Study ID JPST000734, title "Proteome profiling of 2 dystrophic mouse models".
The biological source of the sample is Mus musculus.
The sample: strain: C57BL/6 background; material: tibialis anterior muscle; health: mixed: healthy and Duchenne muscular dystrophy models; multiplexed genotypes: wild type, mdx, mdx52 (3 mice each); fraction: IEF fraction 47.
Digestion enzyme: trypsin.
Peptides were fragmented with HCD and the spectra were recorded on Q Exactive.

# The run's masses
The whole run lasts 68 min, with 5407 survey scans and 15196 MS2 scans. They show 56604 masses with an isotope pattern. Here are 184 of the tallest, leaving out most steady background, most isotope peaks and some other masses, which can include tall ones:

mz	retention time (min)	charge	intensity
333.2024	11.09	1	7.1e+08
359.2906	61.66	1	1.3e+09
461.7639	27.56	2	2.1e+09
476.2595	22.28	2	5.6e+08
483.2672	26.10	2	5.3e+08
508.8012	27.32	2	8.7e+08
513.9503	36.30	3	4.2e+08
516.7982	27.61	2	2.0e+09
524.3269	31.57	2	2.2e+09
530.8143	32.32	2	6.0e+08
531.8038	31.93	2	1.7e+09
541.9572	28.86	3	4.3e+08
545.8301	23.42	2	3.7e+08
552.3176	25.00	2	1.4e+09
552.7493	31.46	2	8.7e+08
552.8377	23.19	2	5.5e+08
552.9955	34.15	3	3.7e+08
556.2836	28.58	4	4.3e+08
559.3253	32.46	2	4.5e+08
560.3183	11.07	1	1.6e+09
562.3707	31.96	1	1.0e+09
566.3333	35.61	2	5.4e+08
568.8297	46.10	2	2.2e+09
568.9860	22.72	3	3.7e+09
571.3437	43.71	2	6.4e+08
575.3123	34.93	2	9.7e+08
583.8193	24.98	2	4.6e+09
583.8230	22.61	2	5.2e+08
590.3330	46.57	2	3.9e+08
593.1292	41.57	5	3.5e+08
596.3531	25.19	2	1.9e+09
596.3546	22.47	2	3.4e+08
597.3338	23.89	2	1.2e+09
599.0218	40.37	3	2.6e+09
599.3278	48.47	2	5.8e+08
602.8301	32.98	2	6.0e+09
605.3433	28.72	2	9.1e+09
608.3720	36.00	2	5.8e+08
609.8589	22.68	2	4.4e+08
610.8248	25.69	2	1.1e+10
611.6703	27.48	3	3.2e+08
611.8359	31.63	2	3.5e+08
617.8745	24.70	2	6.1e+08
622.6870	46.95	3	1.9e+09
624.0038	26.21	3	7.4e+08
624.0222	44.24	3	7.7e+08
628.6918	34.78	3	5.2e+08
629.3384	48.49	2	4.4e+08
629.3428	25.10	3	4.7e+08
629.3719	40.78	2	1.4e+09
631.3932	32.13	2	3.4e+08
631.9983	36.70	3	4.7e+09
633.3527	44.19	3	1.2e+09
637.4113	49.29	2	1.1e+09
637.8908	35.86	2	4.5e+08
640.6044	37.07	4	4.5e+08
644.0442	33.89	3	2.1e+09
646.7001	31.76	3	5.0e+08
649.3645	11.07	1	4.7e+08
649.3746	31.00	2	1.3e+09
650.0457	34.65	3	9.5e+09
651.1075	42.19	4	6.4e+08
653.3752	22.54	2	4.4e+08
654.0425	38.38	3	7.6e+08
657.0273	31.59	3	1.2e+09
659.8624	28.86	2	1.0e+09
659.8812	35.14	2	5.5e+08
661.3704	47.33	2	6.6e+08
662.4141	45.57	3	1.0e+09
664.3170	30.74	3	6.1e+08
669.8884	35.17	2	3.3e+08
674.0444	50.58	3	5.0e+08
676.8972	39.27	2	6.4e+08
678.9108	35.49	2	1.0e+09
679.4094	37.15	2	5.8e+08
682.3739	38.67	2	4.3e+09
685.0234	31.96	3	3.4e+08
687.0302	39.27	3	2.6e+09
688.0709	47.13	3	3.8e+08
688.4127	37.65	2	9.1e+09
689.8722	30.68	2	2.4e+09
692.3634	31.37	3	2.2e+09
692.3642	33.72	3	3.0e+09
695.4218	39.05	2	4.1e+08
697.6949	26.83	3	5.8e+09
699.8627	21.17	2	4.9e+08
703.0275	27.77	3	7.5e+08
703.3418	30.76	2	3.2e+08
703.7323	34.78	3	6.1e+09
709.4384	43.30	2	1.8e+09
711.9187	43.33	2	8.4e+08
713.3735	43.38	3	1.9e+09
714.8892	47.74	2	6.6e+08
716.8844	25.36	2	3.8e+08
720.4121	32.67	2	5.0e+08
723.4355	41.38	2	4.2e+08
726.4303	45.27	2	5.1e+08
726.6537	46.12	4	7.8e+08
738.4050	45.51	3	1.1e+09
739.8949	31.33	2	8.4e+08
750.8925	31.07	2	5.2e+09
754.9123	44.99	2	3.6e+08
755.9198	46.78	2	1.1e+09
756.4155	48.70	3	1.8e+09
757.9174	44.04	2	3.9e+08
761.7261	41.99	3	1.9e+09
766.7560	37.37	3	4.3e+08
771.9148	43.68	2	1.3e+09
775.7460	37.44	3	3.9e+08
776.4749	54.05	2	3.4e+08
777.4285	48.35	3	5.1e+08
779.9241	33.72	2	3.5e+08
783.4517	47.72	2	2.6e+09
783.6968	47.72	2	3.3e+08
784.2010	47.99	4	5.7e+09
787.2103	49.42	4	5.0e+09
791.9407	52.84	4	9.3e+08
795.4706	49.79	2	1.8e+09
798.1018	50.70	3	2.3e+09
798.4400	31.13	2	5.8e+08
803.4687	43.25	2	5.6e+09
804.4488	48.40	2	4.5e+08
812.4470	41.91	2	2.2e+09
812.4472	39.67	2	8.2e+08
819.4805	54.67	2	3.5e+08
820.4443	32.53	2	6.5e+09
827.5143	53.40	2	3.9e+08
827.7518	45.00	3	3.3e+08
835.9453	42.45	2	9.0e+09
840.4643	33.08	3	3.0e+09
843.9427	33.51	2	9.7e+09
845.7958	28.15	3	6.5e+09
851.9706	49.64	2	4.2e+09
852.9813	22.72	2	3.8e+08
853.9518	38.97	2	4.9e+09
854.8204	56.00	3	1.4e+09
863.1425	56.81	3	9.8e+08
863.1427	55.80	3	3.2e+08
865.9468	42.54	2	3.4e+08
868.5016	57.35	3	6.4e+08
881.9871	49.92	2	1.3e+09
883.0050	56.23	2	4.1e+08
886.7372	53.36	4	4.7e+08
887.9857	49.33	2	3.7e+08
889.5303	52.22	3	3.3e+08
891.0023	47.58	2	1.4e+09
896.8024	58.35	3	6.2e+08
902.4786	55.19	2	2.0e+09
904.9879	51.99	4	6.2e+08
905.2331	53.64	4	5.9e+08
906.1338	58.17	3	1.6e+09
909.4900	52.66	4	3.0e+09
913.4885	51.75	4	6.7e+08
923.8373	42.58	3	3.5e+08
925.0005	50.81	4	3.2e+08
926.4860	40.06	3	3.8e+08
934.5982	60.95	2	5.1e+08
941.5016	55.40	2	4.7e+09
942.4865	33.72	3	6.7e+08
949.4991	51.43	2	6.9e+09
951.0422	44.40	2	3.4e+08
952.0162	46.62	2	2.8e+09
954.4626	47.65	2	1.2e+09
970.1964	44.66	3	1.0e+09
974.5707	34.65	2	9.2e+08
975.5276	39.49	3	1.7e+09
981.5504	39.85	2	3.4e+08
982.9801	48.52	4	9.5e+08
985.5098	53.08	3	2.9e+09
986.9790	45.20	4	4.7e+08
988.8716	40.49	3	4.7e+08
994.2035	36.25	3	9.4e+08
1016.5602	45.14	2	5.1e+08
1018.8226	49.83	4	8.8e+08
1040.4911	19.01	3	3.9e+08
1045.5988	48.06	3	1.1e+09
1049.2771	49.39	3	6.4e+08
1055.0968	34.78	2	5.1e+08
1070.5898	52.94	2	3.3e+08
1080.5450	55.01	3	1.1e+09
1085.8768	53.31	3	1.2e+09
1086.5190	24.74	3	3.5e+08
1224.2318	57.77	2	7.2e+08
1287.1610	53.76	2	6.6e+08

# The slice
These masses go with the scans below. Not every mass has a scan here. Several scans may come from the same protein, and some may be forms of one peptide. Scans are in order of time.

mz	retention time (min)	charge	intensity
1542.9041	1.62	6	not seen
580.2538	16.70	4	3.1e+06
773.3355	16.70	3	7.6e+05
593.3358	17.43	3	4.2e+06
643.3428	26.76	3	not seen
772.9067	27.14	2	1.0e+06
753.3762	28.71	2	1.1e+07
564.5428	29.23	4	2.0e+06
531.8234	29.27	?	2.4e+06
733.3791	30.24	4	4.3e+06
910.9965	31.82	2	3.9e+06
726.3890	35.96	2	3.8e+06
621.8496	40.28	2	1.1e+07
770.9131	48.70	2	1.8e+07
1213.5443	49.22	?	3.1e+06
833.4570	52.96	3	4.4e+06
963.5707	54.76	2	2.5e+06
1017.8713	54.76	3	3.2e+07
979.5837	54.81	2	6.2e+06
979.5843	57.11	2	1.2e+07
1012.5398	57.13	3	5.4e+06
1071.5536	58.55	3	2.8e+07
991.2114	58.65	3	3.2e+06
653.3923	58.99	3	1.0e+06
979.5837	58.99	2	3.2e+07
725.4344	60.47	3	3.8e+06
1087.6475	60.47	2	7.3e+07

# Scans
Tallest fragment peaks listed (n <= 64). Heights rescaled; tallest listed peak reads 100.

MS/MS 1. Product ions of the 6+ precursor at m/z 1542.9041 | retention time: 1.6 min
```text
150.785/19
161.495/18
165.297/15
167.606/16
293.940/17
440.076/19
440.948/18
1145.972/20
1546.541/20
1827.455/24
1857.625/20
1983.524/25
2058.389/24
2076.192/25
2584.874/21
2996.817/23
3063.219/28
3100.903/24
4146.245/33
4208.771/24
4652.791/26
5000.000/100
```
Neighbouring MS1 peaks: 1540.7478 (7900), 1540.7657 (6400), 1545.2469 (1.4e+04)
Potential peptides: no reliable match

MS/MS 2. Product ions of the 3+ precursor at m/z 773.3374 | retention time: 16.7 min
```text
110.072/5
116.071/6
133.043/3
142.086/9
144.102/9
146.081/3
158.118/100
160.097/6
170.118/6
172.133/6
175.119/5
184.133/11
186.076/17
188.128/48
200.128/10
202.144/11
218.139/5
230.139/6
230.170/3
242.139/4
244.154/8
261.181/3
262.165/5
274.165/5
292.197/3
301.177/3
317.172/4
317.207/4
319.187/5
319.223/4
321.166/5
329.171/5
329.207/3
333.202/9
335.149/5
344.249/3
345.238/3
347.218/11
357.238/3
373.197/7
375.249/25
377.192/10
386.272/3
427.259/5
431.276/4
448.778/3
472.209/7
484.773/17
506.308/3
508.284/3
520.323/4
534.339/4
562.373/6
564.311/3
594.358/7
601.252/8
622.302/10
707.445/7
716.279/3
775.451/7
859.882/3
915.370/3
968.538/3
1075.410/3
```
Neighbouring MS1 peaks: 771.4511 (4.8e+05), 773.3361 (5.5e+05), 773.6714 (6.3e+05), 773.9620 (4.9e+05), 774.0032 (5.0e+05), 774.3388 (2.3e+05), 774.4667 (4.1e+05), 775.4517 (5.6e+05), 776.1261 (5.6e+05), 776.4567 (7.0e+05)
Potential peptides:
1. (tmt)-RGPALEDC(cam)DC(cam)AQDEHC(cam)R (99%)
Source protein: Growth arrest-specific protein 1 (Gas1, Q01721)
Fragment matches: 110.07 Imm-H | 133.04 Imm-C(cam) | 175.12 y1 | 230.17 intact tag | 262.17 b3-NH3 2+ | 335.15 y2 | 386.27 b1 | 427.26 b6 2+ | 472.21 y3 | 484.77 b7 2+ | 594.36 b4-NH3 | 601.25 y4 | 622.30 b9 2+ | 707.45 b5-NH3 | 716.28 y5 | 915.37 y7 | 968.54 b7 | 1075.41 y8

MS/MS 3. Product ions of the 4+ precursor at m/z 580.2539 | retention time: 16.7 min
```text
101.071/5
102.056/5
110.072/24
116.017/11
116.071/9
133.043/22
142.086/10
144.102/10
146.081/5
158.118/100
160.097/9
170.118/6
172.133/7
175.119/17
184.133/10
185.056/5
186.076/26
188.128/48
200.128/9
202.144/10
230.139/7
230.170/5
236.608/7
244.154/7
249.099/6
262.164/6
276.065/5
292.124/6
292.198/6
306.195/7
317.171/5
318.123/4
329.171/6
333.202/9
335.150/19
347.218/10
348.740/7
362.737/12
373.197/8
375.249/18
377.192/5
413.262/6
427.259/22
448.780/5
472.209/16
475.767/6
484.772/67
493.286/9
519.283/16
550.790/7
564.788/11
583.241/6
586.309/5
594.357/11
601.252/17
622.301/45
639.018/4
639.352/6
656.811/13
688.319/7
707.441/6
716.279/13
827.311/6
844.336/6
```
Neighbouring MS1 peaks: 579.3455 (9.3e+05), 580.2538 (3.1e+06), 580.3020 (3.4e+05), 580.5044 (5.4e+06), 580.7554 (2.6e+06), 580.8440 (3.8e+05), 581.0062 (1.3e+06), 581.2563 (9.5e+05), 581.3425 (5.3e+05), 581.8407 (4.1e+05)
Same neutral mass as scan 2, at another charge and at about the same time. The peaks in common include scan 2's b6 2+, b7 2+, b9 2+, y1, y2, y3, y4 and y5.
Potential peptides:
1. (tmt)-RGPALEDC(cam)DC(cam)AQDEHC(cam)R (99%)
Source protein: Growth arrest-specific protein 1 (Gas1, Q01721)
Fragment matches: 101.07 Imm-Q | 102.06 Imm-E | 110.07 Imm-H | 133.04 Imm-C(cam) | 175.12 y1 | 230.17 intact tag | 236.61 y3 2+ | 262.16 b3-NH3 2+ | 276.07 int(DC(cam)) | 292.12 y4-H2O 2+ | 306.20 b4 2+ | 318.12 y2-NH3 | 335.15 y2 | 362.74 b5 2+ | 427.26 b6 2+ | 472.21 y3 | 475.77 b7-H2O 2+ | 484.77 b7 2+ | 564.79 b8 2+ | 583.24 y4-H2O | 594.36 b4-NH3 | 601.25 y4 | 622.30 b9 2+ | 707.44 b5-NH3 | 716.28 y5 | 827.31 y6-NH3 | 844.34 y6

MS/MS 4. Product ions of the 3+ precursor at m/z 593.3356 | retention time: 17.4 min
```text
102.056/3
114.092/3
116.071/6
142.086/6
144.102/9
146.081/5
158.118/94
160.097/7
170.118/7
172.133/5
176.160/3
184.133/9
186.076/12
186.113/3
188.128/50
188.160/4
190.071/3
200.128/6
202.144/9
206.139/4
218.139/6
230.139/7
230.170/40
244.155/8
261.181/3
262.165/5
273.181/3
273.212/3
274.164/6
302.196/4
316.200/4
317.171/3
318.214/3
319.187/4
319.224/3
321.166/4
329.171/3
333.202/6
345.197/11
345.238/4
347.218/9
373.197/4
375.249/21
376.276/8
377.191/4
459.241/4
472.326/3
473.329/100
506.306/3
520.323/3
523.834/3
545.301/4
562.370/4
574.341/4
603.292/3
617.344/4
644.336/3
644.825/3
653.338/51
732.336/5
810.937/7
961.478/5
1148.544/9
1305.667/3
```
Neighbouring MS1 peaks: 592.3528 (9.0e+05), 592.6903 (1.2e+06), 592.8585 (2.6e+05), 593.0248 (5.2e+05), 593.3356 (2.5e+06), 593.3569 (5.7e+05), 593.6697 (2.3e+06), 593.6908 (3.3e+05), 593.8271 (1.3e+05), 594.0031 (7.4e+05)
Potential peptides:
1. (tmt)-DNSGEK(tmt)TDPK(tmt) (99%)
Source protein: Histone deacetylase 2 (Hdac2, P70288)
Fragment matches: 102.06 Imm-E | 230.17 intact tag | 345.20 b1 | 376.28 y1 | 459.24 b2 | 473.33 y2 | 523.83 y5 2+ | 545.30 b6 2+ | 574.34 int(K(tmt)TD) | 603.29 b4 | 644.34 b8-H2O 2+ | 644.83 b8-NH3 2+ | 653.34 b8 2+ | 732.34 b5 | 1305.67 b8

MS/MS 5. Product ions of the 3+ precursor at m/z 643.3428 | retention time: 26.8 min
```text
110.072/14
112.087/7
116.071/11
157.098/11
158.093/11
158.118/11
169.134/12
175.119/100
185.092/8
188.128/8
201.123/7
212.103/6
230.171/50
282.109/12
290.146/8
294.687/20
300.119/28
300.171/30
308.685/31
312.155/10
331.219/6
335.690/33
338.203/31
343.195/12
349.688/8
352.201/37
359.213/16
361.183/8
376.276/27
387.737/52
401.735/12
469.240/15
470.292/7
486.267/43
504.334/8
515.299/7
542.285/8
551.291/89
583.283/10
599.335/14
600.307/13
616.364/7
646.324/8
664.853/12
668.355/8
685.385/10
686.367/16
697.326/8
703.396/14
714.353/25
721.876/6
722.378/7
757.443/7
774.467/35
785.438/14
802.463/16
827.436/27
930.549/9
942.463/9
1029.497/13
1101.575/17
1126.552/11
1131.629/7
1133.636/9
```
Potential peptides:
1. (tmt)-RTESVPSDINNPVDR (98%)
Source protein: Kinase suppressor of Ras 1 (Ksr1, Q61097)
Fragment matches: 112.09 Imm-R-NH3 | 157.10 int(PS-CO) | 158.09 y1-NH3 | 175.12 y1 | 185.09 int(PS) | 212.10 int(NP) | 230.17 intact tag | 282.11 int(PSD-H2O) | 290.15 y2 | 300.12 int(PSD) | 300.17 b3-NH3 2+ | 308.69 b3 2+ | 312.16 int(PVD) | 343.20 b4-H2O 2+ | 352.20 b4 2+ | 401.74 b5 2+ | 469.24 y4-NH3 | 470.29 b2-NH3 | 486.27 y4 | 542.29 b8-H2O 2+ | 551.29 b8 2+ | 583.28 y5-NH3 | 599.34 b3-NH3 | 600.31 y5 | 616.36 b3 | 664.85 b10 2+ | 685.39 b4-H2O | 686.37 b4-NH3 | 697.33 y6-NH3 | 703.40 b4 | 714.35 y6 | 721.88 b11 2+ | 722.38 b11 2+ 13C | 774.47 a5 | 785.44 b5-NH3 | 802.46 b5 | 827.44 y7 | 942.46 y8 | 1029.50 y9 | 1101.58 b8 | 1126.55 y10

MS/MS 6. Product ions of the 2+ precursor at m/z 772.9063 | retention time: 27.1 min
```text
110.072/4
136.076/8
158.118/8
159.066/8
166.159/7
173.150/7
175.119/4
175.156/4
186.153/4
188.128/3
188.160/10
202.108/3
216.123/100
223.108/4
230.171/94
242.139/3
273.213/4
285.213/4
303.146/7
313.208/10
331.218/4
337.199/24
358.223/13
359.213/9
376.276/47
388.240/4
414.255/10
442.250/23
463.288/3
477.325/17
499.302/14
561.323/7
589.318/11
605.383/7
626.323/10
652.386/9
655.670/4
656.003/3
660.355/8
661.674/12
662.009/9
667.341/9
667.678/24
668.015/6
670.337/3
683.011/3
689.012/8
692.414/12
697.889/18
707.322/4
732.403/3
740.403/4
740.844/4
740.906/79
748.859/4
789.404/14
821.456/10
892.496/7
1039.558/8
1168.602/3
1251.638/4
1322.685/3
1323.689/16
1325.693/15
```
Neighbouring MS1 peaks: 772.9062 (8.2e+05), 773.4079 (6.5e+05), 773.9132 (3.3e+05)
Potential peptides:
1. (tmt)-M(ox)EFAESQTK(tmt) (90%)
Source protein: Pre-mRNA-splicing factor CWC22 homolog (Cwc22, Q8C5N3)
Fragment matches: 230.17 intact tag | 376.28 y1 | 442.25 b2-CH4SO | 477.33 y2 | 589.32 b3-CH4SO | 605.38 y3 | 660.36 b4-CH4SO | 692.41 y4 | 740.91 precursor-CH4SO 2+ | 789.40 b5-CH4SO | 821.46 y5 | 892.50 y6 | 1039.56 y7 | 1168.60 y8

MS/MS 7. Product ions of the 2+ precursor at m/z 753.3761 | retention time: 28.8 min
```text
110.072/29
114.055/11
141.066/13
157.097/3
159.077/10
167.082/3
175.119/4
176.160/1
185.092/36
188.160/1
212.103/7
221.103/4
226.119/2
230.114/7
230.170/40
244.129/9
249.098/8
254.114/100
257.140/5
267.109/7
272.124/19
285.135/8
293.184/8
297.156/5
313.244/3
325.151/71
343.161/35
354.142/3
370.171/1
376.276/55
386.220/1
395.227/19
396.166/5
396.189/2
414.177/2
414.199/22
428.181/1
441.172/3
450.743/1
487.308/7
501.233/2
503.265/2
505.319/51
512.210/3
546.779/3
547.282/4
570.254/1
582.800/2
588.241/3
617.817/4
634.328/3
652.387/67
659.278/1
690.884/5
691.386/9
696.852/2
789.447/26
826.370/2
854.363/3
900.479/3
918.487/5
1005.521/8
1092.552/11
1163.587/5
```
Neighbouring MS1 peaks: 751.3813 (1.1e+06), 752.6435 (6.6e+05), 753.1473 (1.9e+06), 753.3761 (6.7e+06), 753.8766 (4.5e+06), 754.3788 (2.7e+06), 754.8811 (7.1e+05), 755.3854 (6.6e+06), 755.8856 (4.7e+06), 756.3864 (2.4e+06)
Potential peptides:
1. (ac)-AASAASSEHFEK(tmt) (99%)
Source protein: Vesicle transport through interaction with t-SNAREs homolog 1B (Vti1b, O88384)
Fragment matches: 110.07 Imm-H | 114.06 b1 | 141.07 int(AS-H2O) | 157.10 a2 | 159.08 int(AS) | 167.08 b2-H2O | 185.09 b2 | 212.10 int(ASA-H2O) | 230.11 int(ASA) | 230.17 intact tag | 244.13 a3 | 249.10 int(EH-H2O) | 254.11 b3-H2O | 257.14 int(HF-CO) | 267.11 int(EH) | 272.12 b3 | 285.14 int(HF) | 325.15 b4-H2O | 343.16 b4 | 354.14 int(SEH) | 376.28 y1 | 396.17 int(EHF-H2O) | 396.19 b5-H2O | 414.18 int(EHF) | 414.20 b5 | 441.17 int(SSEH) | 487.31 y2-H2O | 501.23 b6 | 503.27 y6 2+ | 505.32 y2 | 546.78 y7 2+ | 547.28 y7 2+ 13C | 570.25 b7-H2O | 617.82 y9 2+ | 652.39 y3 | 696.85 y11 2+ | 789.45 y4 | 826.37 a9 | 854.36 b9 | 900.48 y5-H2O | 918.49 y5 | 1005.52 y6 | 1092.55 y7 | 1163.59 y8

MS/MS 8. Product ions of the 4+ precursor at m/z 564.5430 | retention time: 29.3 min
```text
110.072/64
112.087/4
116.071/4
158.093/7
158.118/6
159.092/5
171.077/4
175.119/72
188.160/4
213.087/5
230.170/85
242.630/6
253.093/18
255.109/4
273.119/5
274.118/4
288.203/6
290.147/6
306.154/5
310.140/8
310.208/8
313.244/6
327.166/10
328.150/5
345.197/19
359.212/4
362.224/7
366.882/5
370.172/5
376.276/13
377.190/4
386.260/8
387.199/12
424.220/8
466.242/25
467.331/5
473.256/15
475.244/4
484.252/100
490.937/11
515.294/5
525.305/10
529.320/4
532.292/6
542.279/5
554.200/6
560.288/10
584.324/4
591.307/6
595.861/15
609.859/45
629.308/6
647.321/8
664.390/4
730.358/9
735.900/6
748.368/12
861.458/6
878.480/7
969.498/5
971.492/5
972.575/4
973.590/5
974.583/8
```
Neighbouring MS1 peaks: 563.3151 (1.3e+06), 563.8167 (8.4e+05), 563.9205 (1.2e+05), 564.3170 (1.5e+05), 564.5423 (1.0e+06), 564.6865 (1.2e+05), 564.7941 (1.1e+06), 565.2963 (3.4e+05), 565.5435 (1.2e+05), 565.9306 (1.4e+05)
Potential peptides:
1. (tmt)-DQSSTLK(tmt)HDWDPPDR (99%)
Source protein: Sorbin and SH3 domain-containing protein 2 (Sorbs2, Q3UTJ2)
Fragment matches: 110.07 Imm-H | 112.09 Imm-R-NH3 | 158.09 y1-NH3 | 159.09 Imm-W | 175.12 y1 | 213.09 int(DP) | 230.17 intact tag | 242.63 y4 2+ | 253.09 int(HD) | 273.12 y2-NH3 | 290.15 y2 | 310.14 int(DPP) | 345.20 b1 | 370.17 y3-NH3 | 387.20 y3 | 466.24 y4-H2O | 473.26 b2 | 484.25 y4 | 490.94 b9 3+ | 532.29 a3 | 542.28 b3-H2O | 554.20 int(HDWD) | 560.29 b3 | 591.31 b11 3+ | 609.86 b7 2+ | 629.31 b4-H2O | 647.32 b4 | 730.36 b5-H2O | 735.90 b9 2+ | 748.37 b5 | 861.46 b6

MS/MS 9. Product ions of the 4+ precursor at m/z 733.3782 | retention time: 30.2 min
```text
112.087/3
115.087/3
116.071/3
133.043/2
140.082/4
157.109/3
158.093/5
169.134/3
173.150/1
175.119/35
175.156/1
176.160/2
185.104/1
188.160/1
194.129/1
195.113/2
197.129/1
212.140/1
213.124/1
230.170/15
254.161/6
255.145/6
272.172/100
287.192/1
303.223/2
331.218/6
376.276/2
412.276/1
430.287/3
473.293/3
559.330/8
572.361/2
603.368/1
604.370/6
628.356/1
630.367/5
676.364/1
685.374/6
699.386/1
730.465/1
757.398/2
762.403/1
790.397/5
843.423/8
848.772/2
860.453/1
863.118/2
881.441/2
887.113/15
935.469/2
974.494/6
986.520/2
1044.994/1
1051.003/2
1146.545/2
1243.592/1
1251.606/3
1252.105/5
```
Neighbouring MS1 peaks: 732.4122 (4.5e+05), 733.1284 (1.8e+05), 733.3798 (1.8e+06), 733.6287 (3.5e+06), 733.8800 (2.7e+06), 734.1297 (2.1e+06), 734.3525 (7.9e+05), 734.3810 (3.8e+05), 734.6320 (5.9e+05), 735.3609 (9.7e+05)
Potential peptides:
1. (tmt)-TVEAC(cam)PVIREEGDNC(cam)QVK(tmt)DPR (99%)
Source protein: Cation-independent mannose-6-phosphate receptor (Igf2r, Q07113)
Fragment matches: 112.09 Imm-R-NH3 | 133.04 Imm-C(cam) | 157.11 y1-H2O | 158.09 y1-NH3 | 169.13 int(PV-CO) | 175.12 y1 | 197.13 int(PV) | 230.17 intact tag | 254.16 y2-H2O | 255.15 y2-NH3 | 272.17 y2 | 303.22 a1 | 331.22 b1 | 412.28 b2-H2O | 430.29 b2 | 473.29 int(K(tmt)D) | 559.33 b3 | 572.36 int(VK(tmt)D) | 628.36 b9 2+ | 630.37 b4 | 757.40 b11 2+ | 762.40 a5 | 790.40 b5 | 843.42 b13 2+ | 848.77 b18 3+ | 887.11 b19 3+ | 986.52 b7

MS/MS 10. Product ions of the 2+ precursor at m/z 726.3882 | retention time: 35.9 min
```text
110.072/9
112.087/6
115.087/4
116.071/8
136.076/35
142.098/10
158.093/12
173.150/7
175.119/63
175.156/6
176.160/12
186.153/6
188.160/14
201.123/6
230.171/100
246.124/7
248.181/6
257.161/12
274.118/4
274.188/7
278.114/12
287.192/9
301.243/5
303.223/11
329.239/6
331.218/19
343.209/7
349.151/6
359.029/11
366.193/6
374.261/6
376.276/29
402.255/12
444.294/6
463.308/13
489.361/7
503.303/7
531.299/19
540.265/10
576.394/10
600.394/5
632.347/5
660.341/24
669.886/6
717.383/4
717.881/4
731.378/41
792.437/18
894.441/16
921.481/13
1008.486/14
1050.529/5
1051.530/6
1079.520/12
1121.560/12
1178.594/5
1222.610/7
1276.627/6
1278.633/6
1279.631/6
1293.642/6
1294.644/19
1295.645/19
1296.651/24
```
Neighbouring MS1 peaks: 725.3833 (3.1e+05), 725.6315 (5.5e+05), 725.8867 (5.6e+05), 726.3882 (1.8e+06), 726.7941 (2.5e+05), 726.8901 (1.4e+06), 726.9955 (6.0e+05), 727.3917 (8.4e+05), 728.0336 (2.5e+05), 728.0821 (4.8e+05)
Potential peptides:
1. (tmt)-TAEEAYNAVVR (99%)
Source protein: Formin-like protein 3 (Fmnl3, Q6ZPF4)
Fragment matches: 112.09 Imm-R-NH3 | 136.08 Imm-Y | 158.09 y1-NH3 | 175.12 y1 | 230.17 intact tag | 257.16 y2-NH3 | 274.19 y2 | 278.11 int(YN) | 303.22 a1 | 331.22 b1 | 349.15 int(AYN) | 374.26 a2 | 402.26 b2 | 444.29 y4 | 503.30 a3 | 531.30 b3 | 632.35 a4 | 660.34 b4 | 717.38 precursor-H2O 2+ | 717.88 precursor-NH3 2+ | 731.38 b5 | 792.44 y7 | 894.44 b6 | 921.48 y8 | 1008.49 b7 | 1050.53 y9 | 1051.53 a8 | 1079.52 b8 | 1121.56 y10 | 1178.59 b9

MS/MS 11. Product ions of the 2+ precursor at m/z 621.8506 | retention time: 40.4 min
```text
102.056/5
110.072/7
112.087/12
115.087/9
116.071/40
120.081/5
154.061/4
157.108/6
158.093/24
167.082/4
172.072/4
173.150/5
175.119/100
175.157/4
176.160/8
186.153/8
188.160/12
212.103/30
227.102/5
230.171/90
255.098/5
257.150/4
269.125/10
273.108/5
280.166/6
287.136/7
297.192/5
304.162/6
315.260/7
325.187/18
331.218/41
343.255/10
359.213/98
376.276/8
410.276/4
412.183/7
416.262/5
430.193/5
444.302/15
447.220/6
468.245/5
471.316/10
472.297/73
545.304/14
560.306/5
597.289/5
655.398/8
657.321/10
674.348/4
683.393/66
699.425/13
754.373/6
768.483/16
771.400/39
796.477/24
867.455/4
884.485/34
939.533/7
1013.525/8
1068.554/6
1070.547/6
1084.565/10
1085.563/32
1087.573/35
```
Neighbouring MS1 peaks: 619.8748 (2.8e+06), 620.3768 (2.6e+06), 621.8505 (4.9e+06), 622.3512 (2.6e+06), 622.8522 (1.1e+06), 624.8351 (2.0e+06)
Potential peptides:
1. (tmt)-ELPNIE(me)ER (90%)
Source protein: Collagen alpha-3(VI) chain (Col6a3, E9PWQ3)
Fragment matches: 102.06 Imm-E | 112.09 Imm-R-NH3 | 157.11 y1-H2O | 158.09 y1-NH3 | 175.12 y1 | 212.10 int(PN) | 230.17 intact tag | 255.10 int(E(me)E-H2O) | 257.15 int(IE(me)) | 273.11 int(E(me)E) | 287.14 y2-NH3 | 304.16 y2 | 325.19 int(LPN) | 331.22 a1 | 359.21 b1 | 430.19 y3-NH3 | 444.30 a2 | 447.22 y3 | 468.25 int(PNIE(me)) | 472.30 b2 | 560.31 y4 | 597.29 int(PNIE(me)E) | 655.40 a4 | 657.32 y5-NH3 | 674.35 y5 | 683.39 b4 | 754.37 y6-NH3 | 768.48 a5 | 771.40 y6 | 796.48 b5 | 867.46 y7-NH3 | 884.49 y7 | 939.53 b6

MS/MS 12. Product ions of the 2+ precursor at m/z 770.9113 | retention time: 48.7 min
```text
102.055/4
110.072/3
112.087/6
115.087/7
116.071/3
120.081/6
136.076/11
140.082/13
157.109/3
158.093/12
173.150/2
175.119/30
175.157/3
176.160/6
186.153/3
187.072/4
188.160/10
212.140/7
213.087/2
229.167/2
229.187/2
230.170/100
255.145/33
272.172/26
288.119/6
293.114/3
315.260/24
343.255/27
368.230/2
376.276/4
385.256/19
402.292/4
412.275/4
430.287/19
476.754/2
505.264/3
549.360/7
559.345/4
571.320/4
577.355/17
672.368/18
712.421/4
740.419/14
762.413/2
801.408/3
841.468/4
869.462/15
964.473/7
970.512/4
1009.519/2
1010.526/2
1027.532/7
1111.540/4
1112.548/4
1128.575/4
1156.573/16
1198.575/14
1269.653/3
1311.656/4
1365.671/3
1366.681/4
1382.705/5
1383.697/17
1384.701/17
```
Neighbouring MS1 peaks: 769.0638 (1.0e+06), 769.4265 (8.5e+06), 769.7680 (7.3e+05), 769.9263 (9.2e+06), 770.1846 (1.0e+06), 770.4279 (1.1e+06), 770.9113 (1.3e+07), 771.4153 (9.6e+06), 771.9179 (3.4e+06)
Potential peptides:
1. (tmt)-LSFYETGEIPR (90%)
Source protein: Nucleolar protein 56 (Nop56, Q9D6Z1)
Fragment matches: 102.06 Imm-E | 112.09 Imm-R-NH3 | 120.08 Imm-F | 136.08 Imm-Y | 157.11 y1-H2O | 158.09 y1-NH3 | 175.12 y1 | 187.07 int(GE) | 230.17 intact tag | 255.15 y2-NH3 | 272.17 y2 | 288.12 int(ETG) | 293.11 int(YE) | 315.26 a1 | 343.26 b1 | 368.23 y3-NH3 | 385.26 y3 | 402.29 a2 | 412.28 b2-H2O | 430.29 b2 | 549.36 a3 | 559.35 b3-H2O | 571.32 y5 | 577.36 b3 | 672.37 y6 | 712.42 a4 | 740.42 b4 | 801.41 y7 | 841.47 a5 | 869.46 b5 | 964.47 y8 | 970.51 b6 | 1009.52 b7-H2O | 1010.53 b7-H2O 13C | 1027.53 b7 | 1111.54 y9 | 1112.55 y9 13C | 1128.58 a8 | 1156.57 b8 | 1198.58 y10 | 1269.65 b9

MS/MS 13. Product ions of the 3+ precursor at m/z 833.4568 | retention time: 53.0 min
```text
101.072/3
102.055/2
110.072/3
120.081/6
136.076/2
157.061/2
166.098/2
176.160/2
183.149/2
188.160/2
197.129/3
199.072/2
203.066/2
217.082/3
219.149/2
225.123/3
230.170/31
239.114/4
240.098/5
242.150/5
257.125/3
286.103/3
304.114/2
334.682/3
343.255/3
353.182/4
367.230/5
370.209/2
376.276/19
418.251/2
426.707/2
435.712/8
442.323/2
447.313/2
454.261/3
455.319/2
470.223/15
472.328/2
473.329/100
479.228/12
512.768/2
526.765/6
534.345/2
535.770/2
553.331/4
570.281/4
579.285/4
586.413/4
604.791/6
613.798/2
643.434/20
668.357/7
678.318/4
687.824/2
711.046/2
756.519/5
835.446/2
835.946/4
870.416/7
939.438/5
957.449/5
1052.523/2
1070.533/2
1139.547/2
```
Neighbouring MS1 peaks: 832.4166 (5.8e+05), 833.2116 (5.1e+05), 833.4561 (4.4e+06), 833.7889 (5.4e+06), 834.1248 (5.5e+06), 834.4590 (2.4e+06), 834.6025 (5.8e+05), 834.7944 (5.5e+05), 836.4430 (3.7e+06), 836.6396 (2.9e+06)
Potential peptides:
1. (tmt)-HSVDSDSLSSELQQLGLPK(tmt) (99%)
Source protein: COMM domain-containing protein 4 (Commd4, Q9CQ02)
Fragment matches: 101.07 Imm-Q | 102.06 Imm-E | 110.07 Imm-H | 199.07 int(SE-H2O) | 203.07 int(DS) | 217.08 int(SE) | 230.17 intact tag | 242.15 int(LQ) | 257.13 int(QQ) | 286.10 int(SSE-H2O) | 304.11 int(SSE) | 334.68 b4 2+ | 367.23 b1 | 370.21 int(LQQ) | 376.28 y1 | 426.71 b6-H2O 2+ | 435.71 b6 2+ | 454.26 b2 | 455.32 y2-H2O | 470.22 b7-H2O 2+ | 473.33 y2 | 479.23 b7 2+ | 526.77 b8-H2O 2+ | 535.77 b8 2+ | 553.33 b3 | 570.28 b9-H2O 2+ | 579.29 b9 2+ | 586.41 y3 | 613.80 b10-H2O 2+ | 643.43 y4 | 668.36 b4 | 678.32 b11-H2O 2+ | 756.52 y5 | 870.42 b6 | 939.44 b7-H2O | 957.45 b7 | 1052.52 b8-H2O | 1070.53 b8 | 1139.55 b9-H2O

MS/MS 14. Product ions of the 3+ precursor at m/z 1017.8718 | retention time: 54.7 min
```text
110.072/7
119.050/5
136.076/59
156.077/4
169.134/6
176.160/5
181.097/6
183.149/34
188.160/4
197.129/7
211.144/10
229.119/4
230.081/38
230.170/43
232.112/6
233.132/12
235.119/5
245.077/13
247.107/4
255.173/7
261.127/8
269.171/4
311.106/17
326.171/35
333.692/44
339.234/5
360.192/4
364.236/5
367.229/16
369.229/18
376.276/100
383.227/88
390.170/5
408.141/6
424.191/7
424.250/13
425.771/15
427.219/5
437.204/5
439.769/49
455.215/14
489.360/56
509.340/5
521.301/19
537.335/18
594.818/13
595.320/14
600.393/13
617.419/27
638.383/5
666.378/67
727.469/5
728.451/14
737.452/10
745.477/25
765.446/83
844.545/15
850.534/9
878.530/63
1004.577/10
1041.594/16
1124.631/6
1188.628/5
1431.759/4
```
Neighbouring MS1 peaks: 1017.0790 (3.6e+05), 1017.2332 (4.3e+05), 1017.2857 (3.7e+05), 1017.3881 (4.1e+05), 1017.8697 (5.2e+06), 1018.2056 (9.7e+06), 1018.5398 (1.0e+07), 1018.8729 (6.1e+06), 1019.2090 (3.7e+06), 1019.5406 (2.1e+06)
Potential peptides:
1. (tmt)-HGLEVIYM(ox)IEPIDEYC(cam)VQQLK(tmt) (99%)
Source protein: Heat shock protein HSP 90-alpha (Hsp90aa1, P07901)
Fragment matches: 110.07 Imm-H | 136.08 Imm-Y | 183.15 int(PI-CO) | 211.14 int(PI) | 229.12 int(EV) | 230.17 intact tag | 233.13 int(M(ox)I-CO) | 245.08 int(DE) | 261.13 int(M(ox)I) | 269.17 b3 2+ | 311.11 int(YM(ox)) | 326.17 int(PID) | 333.69 b4 2+ | 339.23 a1 | 367.23 b1 | 376.28 y1 | 383.23 b5 2+ | 390.17 int(M(ox)IE) | 408.14 int(DEY) | 424.19 int(IYM(ox)) | 424.25 b2 | 439.77 b6 2+ | 455.22 int(EPID) | 489.36 y2 | 509.34 a3 | 521.30 b7 2+ | 537.34 b3 | 594.82 b8 2+ | 595.32 b8 2+ 13C | 600.39 y3-NH3 | 617.42 y3 | 638.38 a4 | 666.38 b4 | 727.47 y4-H2O | 728.45 y4-NH3 | 737.45 a5 | 745.48 y4 | 765.45 b5 | 844.55 y5 | 850.53 a6 | 878.53 b6 | 1004.58 y6 | 1041.59 b7 | 1124.63 b8-CH4SO | 1188.63 b8

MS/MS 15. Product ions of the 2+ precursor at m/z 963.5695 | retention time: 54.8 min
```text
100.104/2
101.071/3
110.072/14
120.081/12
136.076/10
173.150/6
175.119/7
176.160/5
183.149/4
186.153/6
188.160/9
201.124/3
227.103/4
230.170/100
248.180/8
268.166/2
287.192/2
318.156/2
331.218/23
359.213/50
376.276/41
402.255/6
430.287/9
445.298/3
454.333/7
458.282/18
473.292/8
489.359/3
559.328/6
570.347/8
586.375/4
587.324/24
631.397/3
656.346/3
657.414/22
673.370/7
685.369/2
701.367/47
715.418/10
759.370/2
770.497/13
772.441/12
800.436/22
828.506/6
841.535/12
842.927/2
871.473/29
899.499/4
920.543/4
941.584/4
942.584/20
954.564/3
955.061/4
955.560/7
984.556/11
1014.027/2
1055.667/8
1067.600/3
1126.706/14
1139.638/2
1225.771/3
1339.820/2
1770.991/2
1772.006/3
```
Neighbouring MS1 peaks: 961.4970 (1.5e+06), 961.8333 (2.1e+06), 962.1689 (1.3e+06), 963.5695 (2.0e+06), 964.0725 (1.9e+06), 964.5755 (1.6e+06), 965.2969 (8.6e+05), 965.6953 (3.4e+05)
Potential peptides:
1. (tmt)-EVENVAITALE(-h2o)GLK(tmt) (85%)
Source protein: Creatine kinase S-type, mitochondrial (Ckmt2, Q6P8J7)
Fragment matches: 230.17 intact tag | 331.22 a1 | 359.21 b1 | 376.28 y1 | 430.29 a2 | 458.28 b2 | 489.36 y2 | 559.33 a3 | 587.32 b3 | 657.41 y4 | 673.37 a4 | 701.37 b4 | 770.50 y5 | 772.44 a5 | 800.44 b5 | 841.54 y6 | 871.47 b6 | 942.58 y7 | 954.56 precursor-H2O 2+ | 955.06 precursor-NH3 2+ | 955.56 precursor-NH3 2+ 13C | 984.56 b7 | 1055.67 y8 | 1067.60 b8-H2O | 1126.71 y9 | 1225.77 y10 | 1339.82 y11

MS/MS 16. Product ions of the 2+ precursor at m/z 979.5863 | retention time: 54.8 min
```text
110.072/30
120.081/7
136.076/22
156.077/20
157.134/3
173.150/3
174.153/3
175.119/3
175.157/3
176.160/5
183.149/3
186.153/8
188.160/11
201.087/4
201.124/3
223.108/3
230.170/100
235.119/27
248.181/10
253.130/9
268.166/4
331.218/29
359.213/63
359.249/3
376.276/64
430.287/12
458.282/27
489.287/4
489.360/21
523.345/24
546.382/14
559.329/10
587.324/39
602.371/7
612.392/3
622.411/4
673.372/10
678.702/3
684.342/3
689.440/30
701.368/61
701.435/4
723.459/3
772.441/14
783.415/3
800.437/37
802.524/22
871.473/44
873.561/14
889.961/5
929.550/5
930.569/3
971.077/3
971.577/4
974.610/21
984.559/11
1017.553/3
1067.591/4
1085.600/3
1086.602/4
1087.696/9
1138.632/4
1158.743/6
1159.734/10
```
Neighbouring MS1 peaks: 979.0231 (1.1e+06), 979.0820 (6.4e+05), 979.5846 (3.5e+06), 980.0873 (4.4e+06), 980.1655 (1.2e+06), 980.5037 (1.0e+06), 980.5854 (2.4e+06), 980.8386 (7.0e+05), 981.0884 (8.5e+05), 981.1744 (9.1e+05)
Compared with scan 15, this peptide measures about 32.03 Da heavier. The peaks in common include that scan's b2, b3, b4, b5, b6, b7, y1 and y2. Moved by the same mass: that scan's y4 to 689.44, y5 to 802.52, y6 to 873.56, y7 to 974.61, y8 to 1087.70.
Potential peptides:
1. (tmt)-EVENVAITALE(me)GLK(tmt) (90%)
Source protein: Creatine kinase S-type, mitochondrial (Ckmt2, Q6P8J7)
Fragment matches: 201.09 int(E(me)G) | 230.17 intact tag | 331.22 a1 | 359.21 b1 | 359.25 y1-NH3 | 376.28 y1 | 430.29 a2 | 458.28 b2 | 489.36 y2 | 546.38 y3 | 559.33 a3 | 587.32 b3 | 673.37 a4 | 684.34 b4-NH3 | 689.44 y4 | 701.37 b4 | 772.44 a5 | 783.42 b5-NH3 | 800.44 b5 | 802.52 y5 | 871.47 b6 | 873.56 y6 | 971.08 precursor-NH3 2+ | 971.58 precursor-NH3 2+ 13C | 974.61 y7 | 984.56 b7 | 1067.59 b8-H2O | 1085.60 b8 | 1086.60 b8 13C | 1087.70 y8 | 1138.63 b9-H2O

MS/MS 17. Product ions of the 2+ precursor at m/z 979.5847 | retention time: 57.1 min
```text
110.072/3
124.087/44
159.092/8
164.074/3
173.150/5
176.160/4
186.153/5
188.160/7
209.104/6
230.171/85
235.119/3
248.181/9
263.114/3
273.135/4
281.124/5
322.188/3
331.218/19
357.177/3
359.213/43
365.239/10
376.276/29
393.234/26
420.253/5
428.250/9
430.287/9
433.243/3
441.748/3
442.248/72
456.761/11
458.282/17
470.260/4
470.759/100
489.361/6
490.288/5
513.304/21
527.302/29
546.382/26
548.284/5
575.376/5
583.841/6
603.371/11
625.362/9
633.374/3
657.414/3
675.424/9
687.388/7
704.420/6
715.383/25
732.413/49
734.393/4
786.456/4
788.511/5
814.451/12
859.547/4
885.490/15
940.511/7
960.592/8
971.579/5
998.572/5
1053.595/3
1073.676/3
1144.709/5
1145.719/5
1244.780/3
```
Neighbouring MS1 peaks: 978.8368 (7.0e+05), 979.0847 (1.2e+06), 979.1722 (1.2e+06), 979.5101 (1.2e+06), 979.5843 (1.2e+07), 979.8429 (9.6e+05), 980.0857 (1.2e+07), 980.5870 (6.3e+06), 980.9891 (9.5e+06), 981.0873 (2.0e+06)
Same precursor as scan 16, but 2 min later. A modification may sit on another residue here, which would move the fragments between the two sites. Recurring here: scan 16's b1, b2, y1, y2 and y3.
Potential peptides:
1. (tmt)-EVE(me)NVAITALEGLK(tmt) (90%)
Source protein: Creatine kinase S-type, mitochondrial (Ckmt2, Q6P8J7)
Fragment matches: 230.17 intact tag | 331.22 a1 | 357.18 int(VE(me)N) | 359.21 b1 | 376.28 y1 | 430.29 a2 | 458.28 b2 | 489.36 y2 | 546.38 y3 | 657.41 y4-H2O | 675.42 y4 | 687.39 a4 | 715.38 b4 | 786.46 a5 | 788.51 y5 | 814.45 b5 | 859.55 y6 | 885.49 b6 | 960.59 y7 | 998.57 b7 | 1073.68 y8 | 1144.71 y9 | 1145.72 y9 13C

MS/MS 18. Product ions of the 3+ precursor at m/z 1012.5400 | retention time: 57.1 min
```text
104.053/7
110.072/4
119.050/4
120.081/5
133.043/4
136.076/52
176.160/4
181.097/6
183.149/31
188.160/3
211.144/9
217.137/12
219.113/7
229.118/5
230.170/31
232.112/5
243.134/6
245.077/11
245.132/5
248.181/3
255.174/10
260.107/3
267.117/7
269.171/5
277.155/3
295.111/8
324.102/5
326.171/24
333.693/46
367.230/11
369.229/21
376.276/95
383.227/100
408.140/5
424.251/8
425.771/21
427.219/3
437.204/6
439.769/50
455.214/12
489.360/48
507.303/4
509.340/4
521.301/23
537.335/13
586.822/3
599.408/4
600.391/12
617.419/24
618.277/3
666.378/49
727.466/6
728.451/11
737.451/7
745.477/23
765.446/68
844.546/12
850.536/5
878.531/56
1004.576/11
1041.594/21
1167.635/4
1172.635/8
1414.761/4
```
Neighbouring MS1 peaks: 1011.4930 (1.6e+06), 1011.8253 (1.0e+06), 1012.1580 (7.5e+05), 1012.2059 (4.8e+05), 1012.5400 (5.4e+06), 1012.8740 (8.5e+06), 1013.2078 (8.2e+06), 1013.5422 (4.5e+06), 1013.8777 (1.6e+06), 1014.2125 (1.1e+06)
Compared with scan 14, this peptide measures about 16.00 Da lighter. The peaks in common include that scan's b7, b7 2+, y1, y2, y3, y4, y5 and y6. Shifted by that mass, divided by the ion's charge: that scan's b8 to 1172.64, b8 2+ to 586.82.
Potential peptides:
1. (tmt)-HGLEVIYMIEPIDEYC(cam)VQQLK(tmt) (99%)
Source protein: Heat shock protein HSP 90-alpha (Hsp90aa1, P07901)
Fragment matches: 104.05 Imm-M | 110.07 Imm-H | 133.04 Imm-C(cam) | 136.08 Imm-Y | 183.15 int(PI-CO) | 211.14 int(PI) | 217.14 int(MI-CO) | 229.12 int(EV) | 230.17 intact tag | 232.11 int(C(cam)V-CO) | 243.13 int(LE) | 245.08 int(DE) | 245.13 int(MI) | 260.11 int(C(cam)V) | 267.12 int(YM-CO) | 269.17 b3 2+ | 277.16 int(IY) | 295.11 int(YM) | 324.10 int(YC(cam)) | 326.17 int(PID) | 333.69 b4 2+ | 367.23 b1 | 376.28 y1 | 383.23 b5 2+ | 408.14 int(DEY) | 424.25 b2 | 439.77 b6 2+ | 455.21 int(EPID) | 489.36 y2 | 509.34 a3 | 521.30 b7 2+ | 537.34 b3 | 586.82 b8 2+ | 599.41 y3-H2O | 600.39 y3-NH3 | 617.42 y3 | 618.28 int(PIDEY) | 666.38 b4 | 727.47 y4-H2O | 728.45 y4-NH3 | 737.45 a5 | 745.48 y4 | 765.45 b5 | 844.55 y5 | 850.54 a6 | 878.53 b6 | 1004.58 y6 | 1041.59 b7 | 1167.64 y7 | 1172.64 b8 | 1414.76 b10

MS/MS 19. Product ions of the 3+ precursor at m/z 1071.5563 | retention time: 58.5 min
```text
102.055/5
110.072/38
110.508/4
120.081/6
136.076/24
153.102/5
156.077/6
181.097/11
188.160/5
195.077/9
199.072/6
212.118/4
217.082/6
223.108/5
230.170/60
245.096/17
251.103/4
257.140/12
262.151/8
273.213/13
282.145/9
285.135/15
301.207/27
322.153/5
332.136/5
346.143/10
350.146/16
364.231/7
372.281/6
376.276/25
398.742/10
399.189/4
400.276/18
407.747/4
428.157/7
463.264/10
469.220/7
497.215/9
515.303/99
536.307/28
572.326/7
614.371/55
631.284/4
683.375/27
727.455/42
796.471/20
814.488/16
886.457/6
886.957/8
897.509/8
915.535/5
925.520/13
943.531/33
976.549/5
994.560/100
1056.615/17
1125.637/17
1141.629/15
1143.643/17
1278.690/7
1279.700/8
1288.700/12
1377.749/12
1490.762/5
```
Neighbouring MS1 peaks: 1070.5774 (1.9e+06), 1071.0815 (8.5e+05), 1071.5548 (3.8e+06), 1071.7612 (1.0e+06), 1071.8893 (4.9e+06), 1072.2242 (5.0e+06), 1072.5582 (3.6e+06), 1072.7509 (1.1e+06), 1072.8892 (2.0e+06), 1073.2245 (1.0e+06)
Potential peptides:
1. (tmt)-AVDVLSELSYAPM(ox)TPDHFPTLFC(cam)K(tmt) (99%)
Source protein: Pyruvate dehydrogenase phosphatase regulatory subunit, mitochondrial (Pdpr, Q7TSQ8)
Fragment matches: 102.06 Imm-E | 110.07 Imm-H | 120.08 Imm-F | 136.08 Imm-Y | 199.07 int(SE-H2O) | 217.08 int(SE) | 223.11 int(SY-CO) | 230.17 intact tag | 245.10 int(PM(ox)) | 251.10 int(SY) | 257.14 int(HF-CO) | 273.21 a1 | 285.14 int(HF) | 301.21 b1 | 346.14 int(PM(ox)T) | 350.15 int(PDH) | 372.28 a2 | 376.28 y1 | 400.28 b2 | 497.22 int(PDHF) | 515.30 b3 | 536.31 y2 | 614.37 b4 | 683.38 y3 | 727.46 b5 | 814.49 b6 | 897.51 y5 | 915.54 a7 | 925.52 b7-H2O | 943.53 b7 | 976.55 y6-H2O | 994.56 y6 | 1056.62 b8 | 1125.64 b9-H2O | 1141.63 y7 | 1143.64 b9 | 1278.69 y8 | 1279.70 y8 13C | 1288.70 b10-H2O | 1377.75 b11 | 1490.76 y10

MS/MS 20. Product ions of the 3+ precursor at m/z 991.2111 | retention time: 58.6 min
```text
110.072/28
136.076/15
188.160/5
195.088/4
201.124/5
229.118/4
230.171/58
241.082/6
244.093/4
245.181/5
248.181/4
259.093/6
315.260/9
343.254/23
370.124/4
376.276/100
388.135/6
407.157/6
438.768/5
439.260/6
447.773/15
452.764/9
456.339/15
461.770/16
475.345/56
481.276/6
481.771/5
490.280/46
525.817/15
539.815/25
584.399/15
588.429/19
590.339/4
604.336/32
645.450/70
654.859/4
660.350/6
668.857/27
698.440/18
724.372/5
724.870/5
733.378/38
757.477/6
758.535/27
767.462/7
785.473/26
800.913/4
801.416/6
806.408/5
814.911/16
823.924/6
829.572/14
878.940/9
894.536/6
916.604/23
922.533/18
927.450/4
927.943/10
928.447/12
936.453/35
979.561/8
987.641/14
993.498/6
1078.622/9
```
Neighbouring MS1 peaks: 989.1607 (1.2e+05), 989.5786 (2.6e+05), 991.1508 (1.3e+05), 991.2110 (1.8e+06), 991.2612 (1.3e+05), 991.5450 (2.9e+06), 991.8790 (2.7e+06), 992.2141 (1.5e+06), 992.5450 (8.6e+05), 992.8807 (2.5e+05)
Potential peptides:
1. (tmt)-ILQNSHGVEEEYQDLASALGLVK(tmt) (99%)
Source protein: Rho guanine nucleotide exchange factor 2 (Arhgef2, Q60875)
Fragment matches: 110.07 Imm-H | 136.08 Imm-Y | 195.09 int(HG) | 201.12 int(VE-CO) | 229.12 int(VE) | 230.17 intact tag | 241.08 int(EE-H2O) | 244.09 int(QD) | 259.09 int(EE) | 315.26 a1 | 343.25 b1 | 370.12 int(EEE-H2O) | 376.28 y1 | 388.14 int(EEE) | 407.16 int(YQD) | 452.76 b6-H2O 2+ | 456.34 b2 | 461.77 b6 2+ | 475.35 y2 | 481.28 b7-H2O 2+ | 481.77 b7-NH3 2+ | 490.28 b7 2+ | 539.82 b8 2+ | 584.40 b3 | 588.43 y3 | 604.34 b9 2+ | 645.45 y4 | 660.35 b10-NH3 2+ | 668.86 b10 2+ | 698.44 b4 | 724.37 b11-H2O 2+ | 724.87 b11-NH3 2+ | 733.38 b11 2+ | 757.48 a5 | 758.54 y5 | 767.46 b5-H2O | 785.47 b5 | 814.91 b12 2+ | 829.57 y6 | 878.94 b13 2+ | 894.54 a6 | 916.60 y7 | 922.53 b6 | 927.45 b14-H2O 2+ | 927.94 b14-NH3 2+ | 928.45 b14-NH3 2+ 13C | 936.45 b14 2+ | 979.56 b7 | 987.64 y8 | 1078.62 b8

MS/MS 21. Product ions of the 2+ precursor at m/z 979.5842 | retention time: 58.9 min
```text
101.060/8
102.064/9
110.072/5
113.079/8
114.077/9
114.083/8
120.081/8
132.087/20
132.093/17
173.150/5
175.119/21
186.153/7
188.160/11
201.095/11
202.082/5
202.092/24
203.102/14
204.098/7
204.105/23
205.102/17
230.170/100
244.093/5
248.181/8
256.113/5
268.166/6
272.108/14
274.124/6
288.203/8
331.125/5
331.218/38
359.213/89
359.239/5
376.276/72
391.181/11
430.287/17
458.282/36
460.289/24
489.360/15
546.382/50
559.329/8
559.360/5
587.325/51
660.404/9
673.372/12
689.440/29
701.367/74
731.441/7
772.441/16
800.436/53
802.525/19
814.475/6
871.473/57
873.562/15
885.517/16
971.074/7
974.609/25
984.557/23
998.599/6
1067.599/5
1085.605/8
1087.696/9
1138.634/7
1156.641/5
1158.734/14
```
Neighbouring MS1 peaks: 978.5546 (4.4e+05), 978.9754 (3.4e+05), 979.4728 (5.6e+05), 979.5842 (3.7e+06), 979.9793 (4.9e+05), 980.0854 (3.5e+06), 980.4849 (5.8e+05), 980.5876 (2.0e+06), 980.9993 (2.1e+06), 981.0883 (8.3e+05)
Same precursor as scan 17, but 2 min later. A modification may sit on another residue here, which would move the fragments between the two sites. Recurring here: scan 17's b1, b2, y1, y2 and y3.
Potential peptides:
1. (tmt)-EVENVAITALE(me)GLK(tmt) (90%)
Source protein: Creatine kinase S-type, mitochondrial (Ckmt2, Q6P8J7)
Fragment matches: 230.17 intact tag | 244.09 int(EN) | 331.22 a1 | 359.21 b1 | 376.28 y1 | 430.29 a2 | 458.28 b2 | 489.36 y2 | 546.38 y3 | 559.33 a3 | 587.33 b3 | 673.37 a4 | 689.44 y4 | 701.37 b4 | 772.44 a5 | 800.44 b5 | 802.53 y5 | 871.47 b6 | 873.56 y6 | 971.07 precursor-NH3 2+ | 974.61 y7 | 984.56 b7 | 1067.60 b8-H2O | 1085.61 b8 | 1087.70 y8 | 1138.63 b9-H2O | 1156.64 b9 | 1158.73 y9

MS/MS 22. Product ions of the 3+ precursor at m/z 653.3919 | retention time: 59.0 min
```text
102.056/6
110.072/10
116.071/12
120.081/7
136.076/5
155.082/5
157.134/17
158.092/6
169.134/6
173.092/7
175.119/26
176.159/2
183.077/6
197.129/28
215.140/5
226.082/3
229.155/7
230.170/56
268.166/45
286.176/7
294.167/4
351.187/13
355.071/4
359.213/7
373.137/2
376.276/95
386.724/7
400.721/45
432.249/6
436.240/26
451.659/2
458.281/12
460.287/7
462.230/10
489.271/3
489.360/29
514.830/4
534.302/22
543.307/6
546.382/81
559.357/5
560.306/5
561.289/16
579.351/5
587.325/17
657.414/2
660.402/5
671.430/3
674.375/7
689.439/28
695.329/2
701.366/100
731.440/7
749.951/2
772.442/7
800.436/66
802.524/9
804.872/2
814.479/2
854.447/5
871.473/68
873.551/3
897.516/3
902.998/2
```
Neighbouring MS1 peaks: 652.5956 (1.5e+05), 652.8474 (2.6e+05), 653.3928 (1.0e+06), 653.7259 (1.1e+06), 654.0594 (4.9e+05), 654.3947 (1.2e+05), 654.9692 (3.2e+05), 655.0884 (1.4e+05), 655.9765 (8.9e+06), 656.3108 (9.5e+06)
Same neutral mass as scan 21, in a different charge state and at about the same time. Recurring here: scan 21's b4, b5, b6, y1, y2, y3, y4 and y5.
Potential peptides:
1. (tmt)-EVENVAITALE(me)GLK(tmt) (90%)
Source protein: Creatine kinase S-type, mitochondrial (Ckmt2, Q6P8J7)
Fragment matches: 102.06 Imm-E | 155.08 int(TA-H2O) | 173.09 int(TA) | 197.13 int(IT-H2O) | 215.14 int(IT) | 230.17 intact tag | 268.17 int(AIT-H2O) | 286.18 int(AIT) | 359.21 b1 | 376.28 y1 | 458.28 b2 | 489.36 y2 | 546.38 y3 | 587.33 b3 | 671.43 y4-H2O | 689.44 y4 | 701.37 b4 | 772.44 a5 | 800.44 b5 | 802.52 y5 | 854.45 b6-NH3 | 871.47 b6

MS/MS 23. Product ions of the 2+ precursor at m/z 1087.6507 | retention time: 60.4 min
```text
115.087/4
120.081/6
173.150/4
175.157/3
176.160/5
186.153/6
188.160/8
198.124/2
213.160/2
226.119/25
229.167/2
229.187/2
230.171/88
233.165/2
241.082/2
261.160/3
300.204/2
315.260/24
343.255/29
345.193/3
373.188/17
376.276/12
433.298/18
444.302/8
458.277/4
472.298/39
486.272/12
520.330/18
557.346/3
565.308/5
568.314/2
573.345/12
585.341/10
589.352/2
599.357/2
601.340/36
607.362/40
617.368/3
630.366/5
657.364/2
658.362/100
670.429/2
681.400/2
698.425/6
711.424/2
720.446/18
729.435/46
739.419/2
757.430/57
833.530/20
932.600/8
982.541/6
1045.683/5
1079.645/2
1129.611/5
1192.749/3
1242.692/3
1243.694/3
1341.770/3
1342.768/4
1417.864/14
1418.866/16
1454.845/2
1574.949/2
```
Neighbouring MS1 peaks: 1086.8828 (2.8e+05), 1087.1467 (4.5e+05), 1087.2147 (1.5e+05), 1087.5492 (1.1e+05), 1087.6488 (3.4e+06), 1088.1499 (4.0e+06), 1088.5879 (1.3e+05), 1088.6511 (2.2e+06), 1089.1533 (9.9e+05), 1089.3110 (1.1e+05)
Potential peptides:
1. (tmt)-IEEGVPQFLVLISSGK(tmt) (99%)
Source protein: Collagen alpha-3(VI) chain (Col6a3, E9PWQ3)
Fragment matches: 120.08 Imm-F | 198.12 int(PQ-CO) | 213.16 int(LV) | 226.12 int(PQ) | 230.17 intact tag | 233.17 int(FL-CO) | 261.16 int(FL) | 315.26 a1 | 343.26 b1 | 373.19 int(PQF) | 376.28 y1 | 433.30 y2 | 444.30 a2 | 472.30 b2 | 486.27 int(PQFL) | 520.33 y3 | 573.35 a3 | 585.34 int(PQFLV) | 589.35 y4-H2O | 601.34 b3 | 607.36 y4 | 630.37 a4 | 658.36 b4 | 698.43 int(PQFLVL) | 720.45 y5 | 729.44 a5 | 739.42 b5-H2O | 757.43 b5 | 833.53 y6 | 932.60 y7 | 982.54 b7 | 1045.68 y8 | 1129.61 b8 | 1192.75 y9 | 1242.69 b9 | 1243.69 b9 13C | 1341.77 b10 | 1342.77 b10 13C | 1417.86 y11 | 1418.87 y11 13C | 1454.85 b11

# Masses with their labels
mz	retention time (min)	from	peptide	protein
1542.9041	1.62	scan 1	unlabelled	-
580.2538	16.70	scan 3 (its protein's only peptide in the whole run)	(tmt)-RGPALEDC(cam)DC(cam)AQDEHC(cam)R	Gas1 (rests on one peptide)
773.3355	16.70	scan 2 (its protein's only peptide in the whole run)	(tmt)-RGPALEDC(cam)DC(cam)AQDEHC(cam)R	Gas1 (rests on one peptide)
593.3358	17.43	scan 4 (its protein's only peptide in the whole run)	(tmt)-DNSGEK(tmt)TDPK(tmt)	Hdac2 (rests on one peptide)
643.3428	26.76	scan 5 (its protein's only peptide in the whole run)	(tmt)-RTESVPSDINNPVDR	Ksr1 (rests on one peptide)
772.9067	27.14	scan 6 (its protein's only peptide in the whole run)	(tmt)-M(ox)EFAESQTK(tmt)	Cwc22 (rests on one peptide)
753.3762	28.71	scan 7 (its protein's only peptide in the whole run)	(ac)-AASAASSEHFEK(tmt)	Vti1b (rests on one peptide)
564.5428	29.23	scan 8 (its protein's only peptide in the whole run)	(tmt)-DQSSTLK(tmt)HDWDPPDR	Sorbs2 (rests on one peptide)
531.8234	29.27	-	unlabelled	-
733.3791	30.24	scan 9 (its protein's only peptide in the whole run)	(tmt)-TVEAC(cam)PVIREEGDNC(cam)QVK(tmt)DPR	Igf2r (rests on one peptide)
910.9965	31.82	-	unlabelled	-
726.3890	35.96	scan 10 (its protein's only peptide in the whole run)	(tmt)-TAEEAYNAVVR	Fmnl3 (rests on one peptide)
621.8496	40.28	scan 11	(tmt)-ELPNIE(me)ER	Col6a3
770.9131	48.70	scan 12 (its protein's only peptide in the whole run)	(tmt)-LSFYETGEIPR	Nop56 (rests on one peptide)
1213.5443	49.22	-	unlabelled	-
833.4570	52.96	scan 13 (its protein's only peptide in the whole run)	(tmt)-HSVDSDSLSSELQQLGLPK(tmt)	Commd4 (rests on one peptide)
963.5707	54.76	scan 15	(tmt)-EVENVAITALE(-h2o)GLK(tmt)	Ckmt2
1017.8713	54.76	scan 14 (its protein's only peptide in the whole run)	(tmt)-HGLEVIYM(ox)IEPIDEYC(cam)VQQLK(tmt)	Hsp90aa1 (rests on one peptide)
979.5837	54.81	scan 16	(tmt)-EVENVAITALE(me)GLK(tmt)	Ckmt2
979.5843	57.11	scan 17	(tmt)-EVE(me)NVAITALEGLK(tmt)	Ckmt2
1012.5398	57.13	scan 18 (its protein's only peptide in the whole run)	(tmt)-HGLEVIYMIEPIDEYC(cam)VQQLK(tmt)	Hsp90aa1 (rests on one peptide)
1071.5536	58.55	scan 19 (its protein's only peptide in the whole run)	(tmt)-AVDVLSELSYAPM(ox)TPDHFPTLFC(cam)K(tmt)	Pdpr (rests on one peptide)
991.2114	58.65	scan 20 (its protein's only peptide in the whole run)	(tmt)-ILQNSHGVEEEYQDLASALGLVK(tmt)	Arhgef2 (rests on one peptide)
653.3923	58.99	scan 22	(tmt)-EVENVAITALE(me)GLK(tmt)	Ckmt2
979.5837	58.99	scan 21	(tmt)-EVENVAITALE(me)GLK(tmt)	Ckmt2
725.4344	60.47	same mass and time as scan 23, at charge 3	(tmt)-IEEGVPQFLVLISSGK(tmt)	Col6a3
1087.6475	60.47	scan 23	(tmt)-IEEGVPQFLVLISSGK(tmt)	Col6a3

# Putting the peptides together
- Scans 11 and 23: 2 peptides of Collagen alpha-3(VI) chain (Col6a3, E9PWQ3). These scans cover residues 1329-1344 and 1598-1605 of its 3284 residues.